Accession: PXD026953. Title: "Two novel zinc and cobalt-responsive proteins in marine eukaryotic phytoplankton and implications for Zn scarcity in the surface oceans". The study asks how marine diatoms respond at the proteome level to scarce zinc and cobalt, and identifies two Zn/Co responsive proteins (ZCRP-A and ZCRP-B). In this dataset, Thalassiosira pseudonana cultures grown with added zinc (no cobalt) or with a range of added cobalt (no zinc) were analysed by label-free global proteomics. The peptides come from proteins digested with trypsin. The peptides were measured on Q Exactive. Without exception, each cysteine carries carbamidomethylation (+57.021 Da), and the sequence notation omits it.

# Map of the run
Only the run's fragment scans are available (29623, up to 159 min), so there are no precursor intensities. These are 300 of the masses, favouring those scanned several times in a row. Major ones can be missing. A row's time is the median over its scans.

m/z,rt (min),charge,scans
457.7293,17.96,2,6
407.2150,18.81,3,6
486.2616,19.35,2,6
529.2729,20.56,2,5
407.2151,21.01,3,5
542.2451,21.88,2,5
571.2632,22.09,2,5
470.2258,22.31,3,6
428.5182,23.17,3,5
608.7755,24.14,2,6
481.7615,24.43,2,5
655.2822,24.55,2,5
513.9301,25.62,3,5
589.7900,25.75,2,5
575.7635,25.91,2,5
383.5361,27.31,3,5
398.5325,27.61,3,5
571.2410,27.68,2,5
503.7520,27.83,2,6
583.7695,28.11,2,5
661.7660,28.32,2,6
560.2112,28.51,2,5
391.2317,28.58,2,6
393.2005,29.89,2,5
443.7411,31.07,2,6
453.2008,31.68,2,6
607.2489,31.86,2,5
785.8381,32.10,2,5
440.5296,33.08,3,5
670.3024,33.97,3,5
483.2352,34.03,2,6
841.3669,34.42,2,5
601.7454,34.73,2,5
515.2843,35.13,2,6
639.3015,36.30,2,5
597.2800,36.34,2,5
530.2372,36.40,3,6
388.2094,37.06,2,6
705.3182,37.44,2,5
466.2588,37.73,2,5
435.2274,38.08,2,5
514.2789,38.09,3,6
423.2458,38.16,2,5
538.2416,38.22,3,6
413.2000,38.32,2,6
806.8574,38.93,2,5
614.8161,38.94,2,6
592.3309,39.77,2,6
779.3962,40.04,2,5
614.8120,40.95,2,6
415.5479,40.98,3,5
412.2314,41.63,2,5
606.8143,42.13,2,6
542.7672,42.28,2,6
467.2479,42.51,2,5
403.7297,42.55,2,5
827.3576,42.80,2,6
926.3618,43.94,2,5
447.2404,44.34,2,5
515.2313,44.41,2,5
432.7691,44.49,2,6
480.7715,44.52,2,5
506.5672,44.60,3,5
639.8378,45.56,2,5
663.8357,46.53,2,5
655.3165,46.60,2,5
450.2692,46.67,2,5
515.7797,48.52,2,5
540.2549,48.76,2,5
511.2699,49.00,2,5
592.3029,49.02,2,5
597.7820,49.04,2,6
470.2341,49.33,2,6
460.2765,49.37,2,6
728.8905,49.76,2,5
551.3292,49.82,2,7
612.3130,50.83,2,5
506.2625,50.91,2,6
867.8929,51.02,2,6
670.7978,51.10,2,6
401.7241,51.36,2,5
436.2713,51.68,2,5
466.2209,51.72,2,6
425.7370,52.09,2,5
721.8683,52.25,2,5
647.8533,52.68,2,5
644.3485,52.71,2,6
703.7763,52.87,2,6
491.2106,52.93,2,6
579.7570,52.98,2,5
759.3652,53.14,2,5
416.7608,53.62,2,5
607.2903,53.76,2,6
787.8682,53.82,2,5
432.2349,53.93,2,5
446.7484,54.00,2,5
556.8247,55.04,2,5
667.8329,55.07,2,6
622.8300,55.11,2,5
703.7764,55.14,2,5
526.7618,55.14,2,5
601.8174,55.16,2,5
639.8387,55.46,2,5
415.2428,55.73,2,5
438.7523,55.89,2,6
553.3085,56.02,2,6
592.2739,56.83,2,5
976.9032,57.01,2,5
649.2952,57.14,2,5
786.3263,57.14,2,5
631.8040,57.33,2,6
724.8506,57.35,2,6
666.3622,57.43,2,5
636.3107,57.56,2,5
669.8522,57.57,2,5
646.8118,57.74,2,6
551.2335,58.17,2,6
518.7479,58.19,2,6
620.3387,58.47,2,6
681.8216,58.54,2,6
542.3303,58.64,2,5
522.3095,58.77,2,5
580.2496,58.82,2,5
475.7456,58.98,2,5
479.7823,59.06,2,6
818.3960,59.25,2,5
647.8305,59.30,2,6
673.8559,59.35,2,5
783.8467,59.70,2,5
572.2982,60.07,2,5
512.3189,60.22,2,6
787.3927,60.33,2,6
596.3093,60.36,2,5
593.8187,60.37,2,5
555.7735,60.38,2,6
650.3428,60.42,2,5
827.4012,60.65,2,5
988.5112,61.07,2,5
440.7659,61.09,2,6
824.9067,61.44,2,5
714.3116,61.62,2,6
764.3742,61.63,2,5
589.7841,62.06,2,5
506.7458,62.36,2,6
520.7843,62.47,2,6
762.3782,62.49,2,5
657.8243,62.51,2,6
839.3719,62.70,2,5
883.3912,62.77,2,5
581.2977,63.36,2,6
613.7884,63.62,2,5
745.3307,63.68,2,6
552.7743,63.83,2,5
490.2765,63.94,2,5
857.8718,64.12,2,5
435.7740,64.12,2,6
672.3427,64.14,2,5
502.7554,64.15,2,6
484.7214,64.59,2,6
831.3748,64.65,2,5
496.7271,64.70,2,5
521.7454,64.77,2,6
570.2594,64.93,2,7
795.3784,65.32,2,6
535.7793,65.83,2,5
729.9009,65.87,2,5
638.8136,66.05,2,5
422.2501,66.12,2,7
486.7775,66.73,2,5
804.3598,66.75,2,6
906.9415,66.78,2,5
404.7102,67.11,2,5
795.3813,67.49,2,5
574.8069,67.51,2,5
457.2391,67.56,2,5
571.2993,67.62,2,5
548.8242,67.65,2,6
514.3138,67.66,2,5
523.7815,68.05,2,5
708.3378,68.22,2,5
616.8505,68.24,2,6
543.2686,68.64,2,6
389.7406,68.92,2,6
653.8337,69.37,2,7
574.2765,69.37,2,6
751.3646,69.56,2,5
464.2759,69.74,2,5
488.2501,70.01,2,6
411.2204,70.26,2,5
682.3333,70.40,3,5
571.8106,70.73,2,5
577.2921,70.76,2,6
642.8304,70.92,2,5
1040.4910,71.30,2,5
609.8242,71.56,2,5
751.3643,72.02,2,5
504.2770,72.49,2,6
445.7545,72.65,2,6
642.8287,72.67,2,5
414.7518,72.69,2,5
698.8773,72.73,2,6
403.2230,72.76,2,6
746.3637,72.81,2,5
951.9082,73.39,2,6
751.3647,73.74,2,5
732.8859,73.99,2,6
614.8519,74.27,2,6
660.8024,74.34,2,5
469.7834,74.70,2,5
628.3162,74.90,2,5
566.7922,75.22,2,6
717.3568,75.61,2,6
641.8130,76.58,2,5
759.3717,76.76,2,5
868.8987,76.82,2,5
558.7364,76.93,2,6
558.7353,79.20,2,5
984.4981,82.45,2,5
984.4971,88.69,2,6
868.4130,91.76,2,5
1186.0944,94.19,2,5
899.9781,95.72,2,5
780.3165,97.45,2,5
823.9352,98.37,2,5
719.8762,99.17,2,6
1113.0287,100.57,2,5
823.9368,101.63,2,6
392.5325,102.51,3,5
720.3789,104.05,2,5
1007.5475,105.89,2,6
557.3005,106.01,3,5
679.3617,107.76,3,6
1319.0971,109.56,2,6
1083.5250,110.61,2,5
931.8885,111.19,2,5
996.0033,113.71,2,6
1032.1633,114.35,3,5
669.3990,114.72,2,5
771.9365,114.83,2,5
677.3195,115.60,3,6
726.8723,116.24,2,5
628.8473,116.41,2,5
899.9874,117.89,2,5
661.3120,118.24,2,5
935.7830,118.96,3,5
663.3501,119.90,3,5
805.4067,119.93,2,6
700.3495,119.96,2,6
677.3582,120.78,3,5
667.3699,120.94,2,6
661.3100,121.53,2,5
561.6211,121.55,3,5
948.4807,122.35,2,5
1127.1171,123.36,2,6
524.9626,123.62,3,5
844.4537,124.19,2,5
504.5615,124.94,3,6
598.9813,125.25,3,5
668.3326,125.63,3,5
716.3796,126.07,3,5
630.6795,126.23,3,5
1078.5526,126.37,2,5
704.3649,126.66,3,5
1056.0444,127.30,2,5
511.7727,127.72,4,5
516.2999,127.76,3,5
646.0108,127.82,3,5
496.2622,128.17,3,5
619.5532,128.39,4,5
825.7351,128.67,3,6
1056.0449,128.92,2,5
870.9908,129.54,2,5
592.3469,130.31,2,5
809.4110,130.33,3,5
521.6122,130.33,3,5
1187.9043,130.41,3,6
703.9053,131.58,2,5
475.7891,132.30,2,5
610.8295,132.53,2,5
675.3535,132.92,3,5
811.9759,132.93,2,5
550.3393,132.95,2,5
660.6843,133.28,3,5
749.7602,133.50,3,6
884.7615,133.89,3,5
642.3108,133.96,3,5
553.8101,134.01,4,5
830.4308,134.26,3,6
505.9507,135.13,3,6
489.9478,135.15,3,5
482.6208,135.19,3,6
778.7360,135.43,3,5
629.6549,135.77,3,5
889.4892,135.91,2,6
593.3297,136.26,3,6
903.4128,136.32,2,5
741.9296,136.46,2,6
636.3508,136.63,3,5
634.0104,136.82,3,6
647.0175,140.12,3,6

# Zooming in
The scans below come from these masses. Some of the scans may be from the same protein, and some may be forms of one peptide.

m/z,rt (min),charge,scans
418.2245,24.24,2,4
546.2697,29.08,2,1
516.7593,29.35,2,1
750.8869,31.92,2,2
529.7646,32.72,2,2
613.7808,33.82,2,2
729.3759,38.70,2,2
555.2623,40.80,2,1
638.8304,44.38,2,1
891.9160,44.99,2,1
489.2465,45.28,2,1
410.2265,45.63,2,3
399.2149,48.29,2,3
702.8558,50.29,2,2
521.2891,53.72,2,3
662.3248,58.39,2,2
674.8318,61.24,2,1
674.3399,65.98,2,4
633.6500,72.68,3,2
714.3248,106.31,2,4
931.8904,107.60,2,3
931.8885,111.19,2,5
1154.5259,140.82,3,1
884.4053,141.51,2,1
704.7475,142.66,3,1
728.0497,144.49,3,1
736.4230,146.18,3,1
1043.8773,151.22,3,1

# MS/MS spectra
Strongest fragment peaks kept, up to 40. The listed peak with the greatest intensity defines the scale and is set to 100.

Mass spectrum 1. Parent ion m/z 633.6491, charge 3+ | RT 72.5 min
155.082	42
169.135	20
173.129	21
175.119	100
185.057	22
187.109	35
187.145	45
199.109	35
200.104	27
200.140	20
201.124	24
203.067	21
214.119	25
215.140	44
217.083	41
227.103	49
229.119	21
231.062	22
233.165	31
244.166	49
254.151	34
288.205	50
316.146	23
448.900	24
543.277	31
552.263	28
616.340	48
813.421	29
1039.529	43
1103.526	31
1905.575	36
Fragment assignments:
175.12 y1 +R
288.21 y2 +I
616.34 y5 +AQE
1103.53 y9
552.26 y9^2
217.08 b2 +TD
316.15 b3 +V
543.28 b5 +NL
813.42 y7-CH4SO
254.15 PGV internal
Call: TDVNLPGVPENM[+15.9949]AQEIR
Match probability: 90%
Other candidates: none in contention

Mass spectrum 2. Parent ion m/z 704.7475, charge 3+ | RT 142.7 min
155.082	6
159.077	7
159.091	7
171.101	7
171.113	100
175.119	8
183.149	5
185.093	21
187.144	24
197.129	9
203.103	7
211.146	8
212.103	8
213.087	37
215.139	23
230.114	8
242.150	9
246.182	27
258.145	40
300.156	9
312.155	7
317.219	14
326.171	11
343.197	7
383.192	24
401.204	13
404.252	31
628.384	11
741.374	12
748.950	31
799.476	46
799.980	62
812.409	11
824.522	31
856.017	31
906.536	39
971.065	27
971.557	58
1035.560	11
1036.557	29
Fragment assignments:
246.18 y2 +VK
317.22 y3 +A
404.25 y4 +S
824.52 y8
628.38 y11^2 +FQR
748.95 y14^2 +GAL
799.48 y15^2 +T
856.02 y16^2 +L
906.54 y17^2 +T
971.07 y18^2 +E
171.11 b2 +AV
300.16 b3 +E
401.20 b4 +T
383.19 b4-H2O
159.08 TG internal
183.15 PL-CO internal
187.14 TL-CO internal
197.13 TL-H2O internal
211.15 PL internal
212.10 TGA-H2O internal
215.14 TL internal
230.11 TGA internal
242.15 GAL internal
258.15 SAV internal
343.20 LTGA internal
799.98 y15^2 M+1
Call: AVETLTGALFQRPPLISAVK at M+1
Match probability: 99%
Other candidates: none in contention

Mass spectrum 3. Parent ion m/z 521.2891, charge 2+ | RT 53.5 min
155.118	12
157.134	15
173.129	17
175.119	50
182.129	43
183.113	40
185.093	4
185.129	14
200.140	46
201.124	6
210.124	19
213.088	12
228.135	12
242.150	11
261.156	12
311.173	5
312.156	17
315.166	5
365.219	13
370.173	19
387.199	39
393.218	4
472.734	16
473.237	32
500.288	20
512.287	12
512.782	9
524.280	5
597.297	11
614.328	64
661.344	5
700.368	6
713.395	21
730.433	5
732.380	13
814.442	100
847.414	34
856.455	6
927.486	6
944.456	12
Fragment assignments:
175.12 y1 +R
387.20 y3 +PD
500.29 y4 +L
614.33 y5 +N
713.40 y6 +V
814.44 y7 +T
228.14 b2 +QV
370.17 y3-NH3
597.30 y5-NH3
210.12 b2-H2O
311.17 b3-H2O
312.16 b3-NH3
524.28 b5-H2O
200.14 a2
512.29 prec-H2O^2
173.13 VT-CO internal
183.11 VT-H2O internal
185.09 PD-CO internal
201.12 VT internal
213.09 PD internal
315.17 TVN internal
Call: QVTVNLPDR
Match probability: 99%
Other candidates: none in contention

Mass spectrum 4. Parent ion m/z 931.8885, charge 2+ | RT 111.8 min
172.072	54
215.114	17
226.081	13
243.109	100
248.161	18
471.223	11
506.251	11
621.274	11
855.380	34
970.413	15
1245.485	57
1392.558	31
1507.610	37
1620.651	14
Fragment assignments:
248.16 y2 +TK
506.25 y4 +EE
621.27 y5 +D
855.38 y7 +SF
970.41 y8 +D
1245.49 y10 +GW[+31.9898]
1392.56 y11 +F
1507.61 y12 +D
1620.65 y13 +L
172.07 b2 +NG
243.11 b3 +A
471.22 b5 +LD
226.08 b3-NH3
215.11 a3
Call: NGALDFGW[+31.9898]DSFDEETK
Match probability: 85%
Other candidates: none in contention

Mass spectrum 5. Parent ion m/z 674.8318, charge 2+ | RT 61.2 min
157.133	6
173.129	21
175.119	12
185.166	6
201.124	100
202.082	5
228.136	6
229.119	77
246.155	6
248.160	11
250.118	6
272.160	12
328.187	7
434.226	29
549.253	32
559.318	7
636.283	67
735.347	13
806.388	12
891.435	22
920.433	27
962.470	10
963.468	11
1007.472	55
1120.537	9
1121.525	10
Fragment assignments:
248.16 y2 +TK
434.23 y4 +GE
549.25 y5 +N[+0.9840]
636.28 y6 +S
735.35 y7 +V
806.39 y8 +A
920.43 y9 +N
1007.47 y10 +S
1120.54 y11 +L
229.12 b2 +DL
201.12 a2
202.08 SN internal
Call: DLLSNAVSN[+0.9840]GETK
Match probability: 99%
Other candidates: none in contention

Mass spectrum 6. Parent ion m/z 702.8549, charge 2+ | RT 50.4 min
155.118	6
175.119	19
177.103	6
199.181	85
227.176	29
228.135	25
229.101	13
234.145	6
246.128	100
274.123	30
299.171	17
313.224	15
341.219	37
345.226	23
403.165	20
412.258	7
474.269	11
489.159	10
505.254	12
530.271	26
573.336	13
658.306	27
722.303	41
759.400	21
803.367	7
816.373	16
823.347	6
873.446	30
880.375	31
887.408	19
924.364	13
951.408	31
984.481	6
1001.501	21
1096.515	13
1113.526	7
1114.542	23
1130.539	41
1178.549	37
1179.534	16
Fragment assignments:
234.15 y2 +SK
722.30 y6
823.35 y7 +T
880.38 y8 +G
951.41 y9 +A
1178.55 y12 +GGI
227.18 b2 +II
341.22 b4 +GG
658.31 y6-CH4SO
816.37 y8-CH4SO
887.41 y9-CH4SO
1114.54 y12-CH4SO
199.18 a2
313.22 a4
228.14 IGG internal
299.17 GGIA internal
403.17 GTPM[+15.9949] internal
Call: IIGGIAGTPM[+15.9949]EDSK
Match probability: 99%
Other candidates: none in contention

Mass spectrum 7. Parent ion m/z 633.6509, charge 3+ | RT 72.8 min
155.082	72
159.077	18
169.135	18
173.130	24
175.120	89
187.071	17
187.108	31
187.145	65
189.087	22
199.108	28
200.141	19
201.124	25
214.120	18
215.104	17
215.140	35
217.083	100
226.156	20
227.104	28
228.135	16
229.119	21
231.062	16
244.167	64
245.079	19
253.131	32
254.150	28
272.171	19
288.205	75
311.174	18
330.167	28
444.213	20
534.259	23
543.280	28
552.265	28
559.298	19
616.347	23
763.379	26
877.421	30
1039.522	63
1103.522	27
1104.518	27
The same precursor as scan 1 and at about the same time. Shared peaks include scan 1's b2, b5, y1, y2, y5, y9 and y9^2.
Fragment assignments:
175.12 y1 +R
288.21 y2 +I
616.35 y5 +AQE
763.38 y6 +M[+15.9949]
877.42 y7 +N
1103.52 y9 +PE
552.27 y9^2
217.08 b2 +TD
543.28 b5 +VNL
1039.52 y9-CH4SO
189.09 a2
254.15 PGV internal
1104.52 y9 M+1
Call: TDVNLPGVPENM[+15.9949]AQEIR
Match probability: 99%
Other candidates: none in contention

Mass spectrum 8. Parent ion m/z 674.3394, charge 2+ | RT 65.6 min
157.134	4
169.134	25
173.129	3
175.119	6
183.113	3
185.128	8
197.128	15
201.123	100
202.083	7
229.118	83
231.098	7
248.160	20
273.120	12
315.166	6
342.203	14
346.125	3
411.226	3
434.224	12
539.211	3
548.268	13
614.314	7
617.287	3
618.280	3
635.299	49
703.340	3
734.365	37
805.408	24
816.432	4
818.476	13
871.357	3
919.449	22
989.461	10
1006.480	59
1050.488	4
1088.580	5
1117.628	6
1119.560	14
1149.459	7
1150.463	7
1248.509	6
Relative to scan 5, this peptide measures about 0.98 Da lighter. Recurring here: scan 5's b2, y2 and y4. Shifted by that mass: scan 5's y5 to 548.27, y6 to 635.30, y7 to 734.37, y8 to 805.41, y9 to 919.45.
Fragment assignments:
248.16 y2 +TK
434.22 y4 +GE
548.27 y5 +N
635.30 y6 +S
734.37 y7 +V
805.41 y8 +A
919.45 y9 +N
1006.48 y10 +S
1119.56 y11 +L
229.12 b2 +DL
342.20 b3 +L
614.31 b6 +SNA
617.29 y6-H2O
989.46 y10-NH3
411.23 b4-H2O
201.12 a2
202.08 SN internal
231.10 ET internal
273.12 SNA internal
315.17 LSN internal
Call: DLLSNAVSNGETK
Match probability: 99%
Other candidates: none in contention

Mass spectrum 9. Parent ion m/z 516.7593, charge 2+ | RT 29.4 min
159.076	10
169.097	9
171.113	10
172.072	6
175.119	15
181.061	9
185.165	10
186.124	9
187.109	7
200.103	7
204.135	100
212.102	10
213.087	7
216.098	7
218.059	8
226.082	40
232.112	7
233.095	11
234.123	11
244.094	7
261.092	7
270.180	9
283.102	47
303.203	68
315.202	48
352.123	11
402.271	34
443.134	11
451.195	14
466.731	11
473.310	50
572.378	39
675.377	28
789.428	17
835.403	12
Fragment assignments:
204.14 y2 +GK
303.20 y3 +V
402.27 y4 +V
473.31 y5 +A
572.38 y6 +V
789.43 y8 +GC
244.09 b2 +EN
186.12 y2-H2O
187.11 y2-NH3
226.08 b2-H2O
283.10 b3-H2O
443.13 b4-H2O
216.10 a2
171.11 VA internal
172.07 NG internal
218.06 GC internal
270.18 VAV internal
Call: ENGCVAVVGK
Match probability: 99%
Other candidates: none in contention

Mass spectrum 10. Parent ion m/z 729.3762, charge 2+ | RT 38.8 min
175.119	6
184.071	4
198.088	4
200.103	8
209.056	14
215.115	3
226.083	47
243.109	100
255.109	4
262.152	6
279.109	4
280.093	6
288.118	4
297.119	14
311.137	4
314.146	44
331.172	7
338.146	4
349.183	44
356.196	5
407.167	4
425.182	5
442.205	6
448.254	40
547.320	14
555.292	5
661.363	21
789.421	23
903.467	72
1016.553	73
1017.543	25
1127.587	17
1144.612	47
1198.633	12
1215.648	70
Fragment assignments:
175.12 y1 +R
262.15 y2 +S
349.18 y3 +S
448.25 y4 +V
547.32 y5 +V
661.36 y6 +N
789.42 y7 +Q
903.47 y8 +N
1016.55 y9 +L
1144.61 y10 +Q
1215.65 y11 +A
243.11 b2 +NQ
314.15 b3 +A
442.21 b4 +Q
555.29 b5 +L
331.17 y3-H2O
1127.59 y10-NH3
1198.63 y11-NH3
226.08 b2-NH3
297.12 b3-NH3
425.18 b4-NH3
215.12 a2
200.10 QA internal
356.20 QLN internal
Call: NQAQLNQNVVSSR
Match probability: 99%
Other candidates: none in contention

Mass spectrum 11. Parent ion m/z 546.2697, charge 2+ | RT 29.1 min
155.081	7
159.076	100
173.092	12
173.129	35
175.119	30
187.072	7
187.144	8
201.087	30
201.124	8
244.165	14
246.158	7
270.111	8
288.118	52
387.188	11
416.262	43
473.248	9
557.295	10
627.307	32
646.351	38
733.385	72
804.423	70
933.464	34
Fragment assignments:
175.12 y1 +R
246.16 y2 +A
416.26 y4 +GL
646.35 y6 +TE
733.39 y7 +S
804.42 y8 +A
933.46 y9 +E
159.08 b2 +SA
288.12 b3 +E
270.11 b3-H2O
173.09 AE-CO internal
187.07 EG internal
201.09 AE internal
Call: SAEASTEGLAR
Match probability: 99%
Other candidates: none in contention

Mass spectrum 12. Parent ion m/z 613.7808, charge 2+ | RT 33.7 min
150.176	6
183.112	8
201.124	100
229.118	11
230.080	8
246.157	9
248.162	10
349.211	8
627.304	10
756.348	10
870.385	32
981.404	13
Fragment assignments:
248.16 y2 +TK
349.21 y3 +T
627.30 y5 +DY
756.35 y6 +E
870.39 y7 +N
229.12 b2 +DL
201.12 a2
Call: DLQNEDYTTK
Match probability: 99%
Other candidates: none in contention

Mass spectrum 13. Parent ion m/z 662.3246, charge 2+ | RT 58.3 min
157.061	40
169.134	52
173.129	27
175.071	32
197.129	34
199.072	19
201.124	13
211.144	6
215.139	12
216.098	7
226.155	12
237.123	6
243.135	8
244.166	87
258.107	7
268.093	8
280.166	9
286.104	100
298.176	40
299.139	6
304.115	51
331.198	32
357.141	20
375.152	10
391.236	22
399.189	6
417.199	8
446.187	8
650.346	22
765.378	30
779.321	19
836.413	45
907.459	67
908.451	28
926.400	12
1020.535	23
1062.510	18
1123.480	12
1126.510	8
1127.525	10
Fragment assignments:
244.17 y2 +PK
391.24 y3 +F
650.35 y6 +STA
765.38 y7 +D
836.41 y8 +A
907.46 y9 +A
1020.54 y10 +L
175.07 b2 +SS
304.12 b3 +E
417.20 b4 +L
226.16 y2-H2O
157.06 b2-H2O
286.10 b3-H2O
399.19 b4-H2O
215.14 EL-CO internal
243.14 EL internal
258.11 AAD internal
375.15 ADST internal
Call: SSELAADSTAFPK
Match probability: 99%
Other candidates: none in contention

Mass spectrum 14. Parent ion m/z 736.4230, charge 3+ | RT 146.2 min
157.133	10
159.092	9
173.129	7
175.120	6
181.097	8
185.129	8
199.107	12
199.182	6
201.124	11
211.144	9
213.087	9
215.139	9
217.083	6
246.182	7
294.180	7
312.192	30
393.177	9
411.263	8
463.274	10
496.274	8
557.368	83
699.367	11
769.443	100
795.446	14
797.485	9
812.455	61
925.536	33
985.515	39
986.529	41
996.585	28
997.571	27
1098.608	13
Fragment assignments:
246.18 y2 +VK
557.37 y5 +PTL
769.44 y7 +PD
985.52 y9 +SE
1098.61 y10 +L
199.11 b2 +TP
312.19 b3 +I
699.37 b8
812.46 b9 +L
925.54 b10 +L
996.59 b11 +A
181.10 b2-H2O
294.18 b3-H2O
157.13 IA-CO internal
173.13 LS-CO internal
185.13 IA internal
201.12 LS internal
211.14 PI internal
213.09 PD internal
215.14 TL internal
217.08 SE internal
411.26 PTLV internal
Call: TPIATASGLLALLSEPDPTLVK
Match probability: 99%
Other candidates: none in contention

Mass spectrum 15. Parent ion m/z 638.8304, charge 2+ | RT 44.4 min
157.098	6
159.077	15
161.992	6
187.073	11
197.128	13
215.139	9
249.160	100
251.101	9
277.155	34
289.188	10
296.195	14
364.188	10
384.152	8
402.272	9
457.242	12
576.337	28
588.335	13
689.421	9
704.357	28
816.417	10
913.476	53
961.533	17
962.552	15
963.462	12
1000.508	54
Fragment assignments:
402.27 y4
588.34 y6 +GE
816.42 y8 +NN
913.48 y9 +P
457.24 y9^2
1000.51 y10 +S
277.16 b2 +LY
364.19 b3 +S
249.16 a2
157.10 GV internal
159.08 GE-CO internal
187.07 GE internal
251.10 YS internal
Call: LYSPNNGEGVVK
Match probability: 90%
Other candidates: none in contention

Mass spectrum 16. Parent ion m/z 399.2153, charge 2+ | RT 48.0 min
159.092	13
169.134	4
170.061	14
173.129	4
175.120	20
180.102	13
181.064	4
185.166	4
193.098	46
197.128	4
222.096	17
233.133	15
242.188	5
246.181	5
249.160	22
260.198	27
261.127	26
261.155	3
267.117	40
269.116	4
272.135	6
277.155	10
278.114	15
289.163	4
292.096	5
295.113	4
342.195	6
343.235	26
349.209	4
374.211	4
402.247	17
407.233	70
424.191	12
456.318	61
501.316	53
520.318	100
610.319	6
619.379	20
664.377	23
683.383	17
Fragment assignments:
260.20 y2 +IK
407.23 y3 +M[+15.9949]
520.32 y4 +I
683.38 y5 +Y
342.20 y5^2
278.11 b3 +GGY
242.19 y2-H2O
343.24 y3-CH4SO
456.32 y4-CH4SO
619.38 y5-CH4SO
374.21 IM[+15.9949]I internal
424.19 YIM[+15.9949] internal
Call: GGYIM[+15.9949]IK
Match probability: 98%
Other candidates: none in contention

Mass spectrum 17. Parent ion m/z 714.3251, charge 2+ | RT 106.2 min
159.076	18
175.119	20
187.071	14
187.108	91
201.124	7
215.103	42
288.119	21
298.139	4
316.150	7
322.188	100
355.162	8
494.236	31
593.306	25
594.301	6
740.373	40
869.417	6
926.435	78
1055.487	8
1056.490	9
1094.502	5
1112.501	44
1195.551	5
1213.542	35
Fragment assignments:
175.12 y1 +R
322.19 y2 +F
494.24 y4 +GD
593.31 y5 +V
740.37 y6 +F
869.42 y7 +E
926.44 y8 +G
1055.49 y9 +E
1112.50 y10 +G
1213.54 y11 +T
215.10 b2 +DV
316.15 b3 +T
1094.50 y10-H2O
1195.55 y11-H2O
298.14 b3-H2O
355.16 b4-H2O
187.11 a2
159.08 TG internal
187.07 GE internal
201.12 VT internal
288.12 TGE internal
1056.49 y9 M+1
Call: DVTGEGEFVGDFR
Match probability: 99%
Other candidates: none in contention

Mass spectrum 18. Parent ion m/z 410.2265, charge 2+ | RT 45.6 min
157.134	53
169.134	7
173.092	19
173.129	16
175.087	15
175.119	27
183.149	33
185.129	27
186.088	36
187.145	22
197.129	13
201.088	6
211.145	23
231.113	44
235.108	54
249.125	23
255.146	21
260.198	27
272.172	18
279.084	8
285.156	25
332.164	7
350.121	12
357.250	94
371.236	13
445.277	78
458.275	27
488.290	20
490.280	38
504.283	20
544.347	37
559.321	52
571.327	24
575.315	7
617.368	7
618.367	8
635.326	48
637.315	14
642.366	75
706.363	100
Fragment assignments:
260.20 y2 +IK
357.25 y3 +P
488.29 y4 +M
635.33 y5 +M[+15.9949]
706.36 y6 +A
185.13 b2 +IA
332.16 b3 +M[+15.9949]
571.33 y5-CH4SO
642.37 y6-CH4SO
157.13 a2
350.12 AM[+15.9949]M internal
Call: IAM[+15.9949]MPIK
Match probability: 90%
Other candidates: IAMM[+15.9949]PIK - 5%
The site of the modification is ambiguous.

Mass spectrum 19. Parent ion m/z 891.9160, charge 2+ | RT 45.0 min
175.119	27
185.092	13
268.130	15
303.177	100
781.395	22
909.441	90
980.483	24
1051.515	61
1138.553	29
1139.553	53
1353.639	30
Fragment assignments:
175.12 y1 +R
303.18 y2 +Q
781.40 y6
909.44 y8 +GA
980.48 y9 +A
1051.52 y10 +A
1138.55 y11 +S
1353.64 y13 +SQ
185.09 SP internal
Call: GSPSTSQSAAGASLYDQR
Match probability: 90%
Other candidates: none in contention

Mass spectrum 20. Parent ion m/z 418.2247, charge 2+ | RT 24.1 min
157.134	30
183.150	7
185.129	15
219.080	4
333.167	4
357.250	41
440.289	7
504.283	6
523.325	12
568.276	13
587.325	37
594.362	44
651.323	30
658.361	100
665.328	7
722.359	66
Against scan 18, the neutral mass is about 16.00 Da heavier. The peaks in common include scan 18's b2 and y3. Shifted by that mass: that scan's y4 to 504.28, y5 to 651.32, y6 to 722.36.
Fragment assignments:
357.25 y3 +PIK
504.28 y4 +M[+15.9949]
651.32 y5 +M[+15.9949]
722.36 y6 +A
185.13 b2 +IA
440.29 y4-CH4SO
587.33 y5-CH4SO
658.36 y6-CH4SO
157.13 a2
219.08 AM[+15.9949] internal
Call: IAM[+15.9949]M[+15.9949]PIK
Match probability: 99%
Other candidates: none in contention

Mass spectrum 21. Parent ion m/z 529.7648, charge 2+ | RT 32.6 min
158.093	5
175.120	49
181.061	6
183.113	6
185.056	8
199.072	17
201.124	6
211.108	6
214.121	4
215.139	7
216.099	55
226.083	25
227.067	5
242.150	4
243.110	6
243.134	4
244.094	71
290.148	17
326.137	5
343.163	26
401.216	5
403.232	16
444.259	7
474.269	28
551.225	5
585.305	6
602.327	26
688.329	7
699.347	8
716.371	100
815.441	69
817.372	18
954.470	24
Fragment assignments:
175.12 y1 +R
290.15 y2 +D
403.23 y3 +I
474.27 y4 +A
602.33 y5 +Q
716.37 y6 +N
815.44 y7 +V
244.09 b2 +NE
343.16 b3 +V
158.09 y1-NH3
585.31 y5-NH3
699.35 y6-NH3
226.08 b2-H2O
227.07 b2-NH3
326.14 b3-NH3
216.10 a2
214.12 VN internal
243.11 NQ internal
Call: NEVNQAIDR
Match probability: 99%
Other candidates: none in contention

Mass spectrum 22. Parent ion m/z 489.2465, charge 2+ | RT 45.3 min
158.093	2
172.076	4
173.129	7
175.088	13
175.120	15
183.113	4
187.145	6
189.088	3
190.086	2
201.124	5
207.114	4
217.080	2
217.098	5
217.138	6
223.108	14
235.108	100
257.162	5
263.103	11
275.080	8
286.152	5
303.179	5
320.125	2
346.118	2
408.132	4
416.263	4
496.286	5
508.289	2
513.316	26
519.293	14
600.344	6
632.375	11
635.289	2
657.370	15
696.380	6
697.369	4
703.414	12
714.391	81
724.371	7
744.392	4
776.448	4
Fragment assignments:
175.12 y1 +R
519.29 y5
632.38 y6 +L
703.41 y7 +A
275.08 b2 +NC
346.12 b3 +A
158.09 y1-NH3
Call: NCALSLGSR
Match probability: 90%
Other candidates: none in contention

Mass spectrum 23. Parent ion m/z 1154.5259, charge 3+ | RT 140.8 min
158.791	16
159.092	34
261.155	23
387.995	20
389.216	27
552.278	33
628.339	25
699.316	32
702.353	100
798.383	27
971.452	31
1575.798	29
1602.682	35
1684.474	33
Fragment assignments:
261.16 y2 +NK
389.22 y3 +Q
552.28 y4 +Y
699.32 y5 +M[+15.9949]
798.38 y6 +V
702.35 b6
971.45 b9 +PGD
1575.80 b15
159.09 W immonium
Call: ERPGYVPGDLLGASYWVDNSDEGWVM[+15.9949]YQNK
Match probability: 90%
Other candidates: none in contention

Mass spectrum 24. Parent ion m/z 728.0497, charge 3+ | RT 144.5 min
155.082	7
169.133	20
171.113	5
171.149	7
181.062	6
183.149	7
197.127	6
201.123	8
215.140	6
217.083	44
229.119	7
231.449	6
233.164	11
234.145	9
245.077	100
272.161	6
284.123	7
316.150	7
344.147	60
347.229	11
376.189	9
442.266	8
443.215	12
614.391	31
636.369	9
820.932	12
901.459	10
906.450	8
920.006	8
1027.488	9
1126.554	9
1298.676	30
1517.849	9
Fragment assignments:
234.15 y2 +SK
347.23 y3 +L
614.39 y6 +PLG
1298.68 y12
820.93 y16^2
920.01 y18^2 +VV
245.08 b2 +DE
344.15 b3 +V
443.22 b4 +V
217.08 a2
316.15 a3
169.13 PV-CO internal
171.11 GI internal
197.13 PV internal
201.12 LS internal
215.14 IT internal
229.12 EV internal
272.16 GIT internal
Call: DEVVVGITAPVGFFDPLGLSK with a sodium ion in place of a proton (+21.982 Da); the site is not settled
Match probability: 40%
Other candidates: none in contention

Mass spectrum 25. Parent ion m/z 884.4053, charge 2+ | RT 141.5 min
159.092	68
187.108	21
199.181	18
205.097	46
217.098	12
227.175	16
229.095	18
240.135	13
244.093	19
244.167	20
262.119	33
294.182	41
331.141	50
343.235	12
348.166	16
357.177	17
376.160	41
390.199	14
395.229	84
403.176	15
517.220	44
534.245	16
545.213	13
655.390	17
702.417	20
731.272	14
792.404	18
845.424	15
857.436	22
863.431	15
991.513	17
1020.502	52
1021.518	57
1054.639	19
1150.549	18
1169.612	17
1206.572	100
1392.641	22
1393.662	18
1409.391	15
Fragment assignments:
294.18 y2 +FK
395.23 y3 +T
655.39 y5 +FL
857.44 y7 +SD
1020.50 y8 +Y
1206.57 y10 +GE
1392.64 y11 +W
205.10 b2 +FG
262.12 b3 +G
376.16 b4 +N
545.21 b5-NH3
731.27 b7-NH3
348.17 a4
229.10 GGN internal
159.09 W immonium
Call: FGGNWGEYSDFLTFK
Match probability: 99%
Other candidates: none in contention

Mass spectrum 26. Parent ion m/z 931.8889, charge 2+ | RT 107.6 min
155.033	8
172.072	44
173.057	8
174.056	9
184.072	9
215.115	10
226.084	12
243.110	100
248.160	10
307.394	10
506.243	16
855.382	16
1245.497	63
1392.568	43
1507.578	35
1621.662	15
The same precursor as scan 4, but 4 min earlier. Recurring here: that scan's b2, b3, y2, y4, y7, y10, y11 and y12.
Fragment assignments:
248.16 y2 +TK
506.24 y4 +EE
855.38 y7 +SFD
1245.50 y10 +GW[+31.9898]D
1392.57 y11 +F
1507.58 y12 +D
172.07 b2 +NG
243.11 b3 +A
226.08 b3-NH3
215.12 a3
Call: NGALDFGW[+31.9898]DSFDEETK
Match probability: 85%
Other candidates: none in contention

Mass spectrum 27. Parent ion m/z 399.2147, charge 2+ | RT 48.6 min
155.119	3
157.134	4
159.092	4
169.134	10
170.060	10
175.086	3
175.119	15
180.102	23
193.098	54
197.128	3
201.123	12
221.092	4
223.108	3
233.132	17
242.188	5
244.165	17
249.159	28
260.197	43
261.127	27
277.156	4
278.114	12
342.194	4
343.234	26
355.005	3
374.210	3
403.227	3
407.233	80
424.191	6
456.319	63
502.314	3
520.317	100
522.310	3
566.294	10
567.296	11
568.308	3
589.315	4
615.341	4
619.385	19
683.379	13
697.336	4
The same precursor as scan 16. Shared peaks include that scan's b3, y2, y3, y4, y5 and y5^2.
Fragment assignments:
260.20 y2 +IK
407.23 y3 +M[+15.9949]
520.32 y4 +I
683.38 y5 +Y
342.19 y5^2
278.11 b3 +GGY
242.19 y2-H2O
343.23 y3-CH4SO
456.32 y4-CH4SO
619.39 y5-CH4SO
374.21 IM[+15.9949]I internal
424.19 YIM[+15.9949] internal
Call: GGYIM[+15.9949]IK
Match probability: 98%
Other candidates: none in contention

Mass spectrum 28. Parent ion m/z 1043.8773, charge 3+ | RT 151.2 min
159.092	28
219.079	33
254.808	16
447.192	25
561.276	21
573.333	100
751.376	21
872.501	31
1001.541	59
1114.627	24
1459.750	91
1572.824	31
Fragment assignments:
573.33 y5
872.50 y7 +WL
1001.54 y8 +E
1114.63 y9 +I
1459.75 y13
1572.82 y14 +L
219.08 b2 +AM[+15.9949]
447.19 b4 +VE
159.09 W immonium
Call: AM[+15.9949]VELPAVGWLQFVLGCGAIEWLGQQIK
Match probability: 90%
Other candidates: none in contention

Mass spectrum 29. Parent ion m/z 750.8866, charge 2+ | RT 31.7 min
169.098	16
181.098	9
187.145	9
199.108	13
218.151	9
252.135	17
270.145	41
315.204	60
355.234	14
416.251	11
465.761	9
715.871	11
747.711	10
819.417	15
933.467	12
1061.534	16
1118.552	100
Fragment assignments:
218.15 y2 +AK
315.20 y3 +P
416.25 y4 +T
819.42 y9
933.47 y10 +N
1061.53 y12 +GA
1118.55 y13 +G
169.10 b2 +AP
270.15 b3 +T
252.14 b3-H2O
181.10 PT-H2O internal
199.11 PT internal
Call: APTLGGANGGSTTTPAK
Match probability: 99%
Other candidates: none in contention

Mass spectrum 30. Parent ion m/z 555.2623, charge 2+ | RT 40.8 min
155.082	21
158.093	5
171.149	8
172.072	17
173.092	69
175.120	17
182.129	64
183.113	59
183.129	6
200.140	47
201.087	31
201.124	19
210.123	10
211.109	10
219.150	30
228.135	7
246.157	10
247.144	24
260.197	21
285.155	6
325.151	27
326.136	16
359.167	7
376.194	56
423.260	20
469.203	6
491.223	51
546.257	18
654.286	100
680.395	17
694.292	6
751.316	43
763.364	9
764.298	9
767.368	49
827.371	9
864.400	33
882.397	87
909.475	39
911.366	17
Fragment assignments:
175.12 y1 +R
376.19 y3 +NS
491.22 y4 +D
654.29 y5 +Y
767.37 y6 +L
882.40 y7 +D
228.14 b2 +QV
158.09 y1-NH3
359.17 y3-NH3
210.12 b2-H2O
211.11 b2-NH3
325.15 b3-H2O
326.14 b3-NH3
200.14 a2
546.26 prec-H2O^2
Call: QVDLYDNSR
Match probability: 99%
Other candidates: none in contention

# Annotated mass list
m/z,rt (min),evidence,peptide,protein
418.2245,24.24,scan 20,IAM[+15.9949]M[+15.9949]PIK,psaA
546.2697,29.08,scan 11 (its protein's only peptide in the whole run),SAEASTEGLAR,Tyrosine--tRNA ligase (B8LBG3) (rests on one peptide)
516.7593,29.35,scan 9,ENGCVAVVGK,PSA1
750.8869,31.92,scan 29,APTLGGANGGSTTTPAK,Uncharacterized protein (B8C572)
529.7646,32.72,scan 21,NEVNQAIDR,ftsH
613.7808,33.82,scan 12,DLQNEDYTTK,glsF
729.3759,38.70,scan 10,NQAQLNQNVVSSR,ftsH
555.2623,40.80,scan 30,QVDLYDNSR,ftsH
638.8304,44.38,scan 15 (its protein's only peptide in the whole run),LYSPNNGEGVVK,At-like rab-type small G protein (B8BVR9) (rests on one peptide)
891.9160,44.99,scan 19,GSPSTSQSAAGASLYDQR,Uncharacterized protein (B8BZC5)
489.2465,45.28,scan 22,NCALSLGSR,RPN2
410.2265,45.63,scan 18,IAM[+15.9949]MPIK (site uncertain),psaA
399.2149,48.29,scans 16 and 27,GGYIM[+15.9949]IK,ief5
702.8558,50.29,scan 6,IIGGIAGTPM[+15.9949]EDSK,ftsH
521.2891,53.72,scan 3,QVTVNLPDR,ftsH
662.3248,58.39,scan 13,SSELAADSTAFPK,Uncharacterized protein (B8BW83)
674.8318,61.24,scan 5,DLLSNAVSN[+0.9840]GETK,RL17
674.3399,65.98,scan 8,DLLSNAVSNGETK,RL17
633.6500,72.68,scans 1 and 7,TDVNLPGVPENM[+15.9949]AQEIR,ief5
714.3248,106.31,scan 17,DVTGEGEFVGDFR,Lhcf2
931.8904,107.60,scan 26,NGALDFGW[+31.9898]DSFDEETK,Lhcf2
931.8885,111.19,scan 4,NGALDFGW[+31.9898]DSFDEETK,Lhcf2
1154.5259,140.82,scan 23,ERPGYVPGDLLGASYWVDNSDEGWVM[+15.9949]YQNK,FCP3
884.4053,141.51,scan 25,FGGNWGEYSDFLTFK,psaA
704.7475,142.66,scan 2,AVETLTGALFQRPPLISAVK at M+1,Uncharacterized protein (B8C572)
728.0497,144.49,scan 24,"DEVVVGITAPVGFFDPLGLSK, carrying a sodium ion in place of a proton (+21.982 Da) at an undetermined site (only a guess)","FCP3, if the peptide is right"
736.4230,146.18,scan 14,TPIATASGLLALLSEPDPTLVK,RPN2
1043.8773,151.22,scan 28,AM[+15.9949]VELPAVGWLQFVLGCGAIEWLGQQIK,FCP3

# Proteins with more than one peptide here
- Scans 1, 7, 16 and 27: 2 peptides of Eukaryotic translation initiation factor 5A (ief5, B8BWG4, Thalassiosira pseudonana). These scans cover residues 30-36 and 113-129 of its 159 residues.
- Scans 2 and 29: 2 peptides of Uncharacterized protein (THAPSDRAFT_508, B8C572, Thalassiosira pseudonana). These scans cover residues 136-155 and 389-405 of its 458 residues.
- Scans 3, 6, 10, 21 and 30: 5 peptides of ATP-dependent zinc metalloprotease FtsH (ftsH, A0A8F0WFV0, Thalassiosira pseudonana). These scans cover residues 74-86, 103-111, 382-390 and 449-471 of its 677 residues.
- Scans 4, 17 and 26: 2 peptides of Fucoxanthin chlorophyll a/c protein 2 (Lhcf2, B8CEV8, Thalassiosira pseudonana). These scans cover residues 133-161 of its 198 residues.
- Scans 14 and 22: 2 peptides of 26S proteasome regulatory subunit Rpn2 26S subunit, non-atpase (RPN2, B8LBP1, Thalassiosira pseudonana). These scans cover residues 65-86 and 853-861 of its 1130 residues.
- Scans 18, 20 and 25: 2 peptides of Photosystem I P700 chlorophyll a apoprotein A1 (psaA, A0T0M8, Thalassiosira pseudonana). These scans cover residues 265-279 and 521-527 of its 752 residues.
- Scans 23 and 28: 2 peptides of Pt17531-like protein (FCP3, B8CEQ3, Thalassiosira pseudonana). These scans cover residues 104-161 of its 196 residues. Scan 24 may belong here too.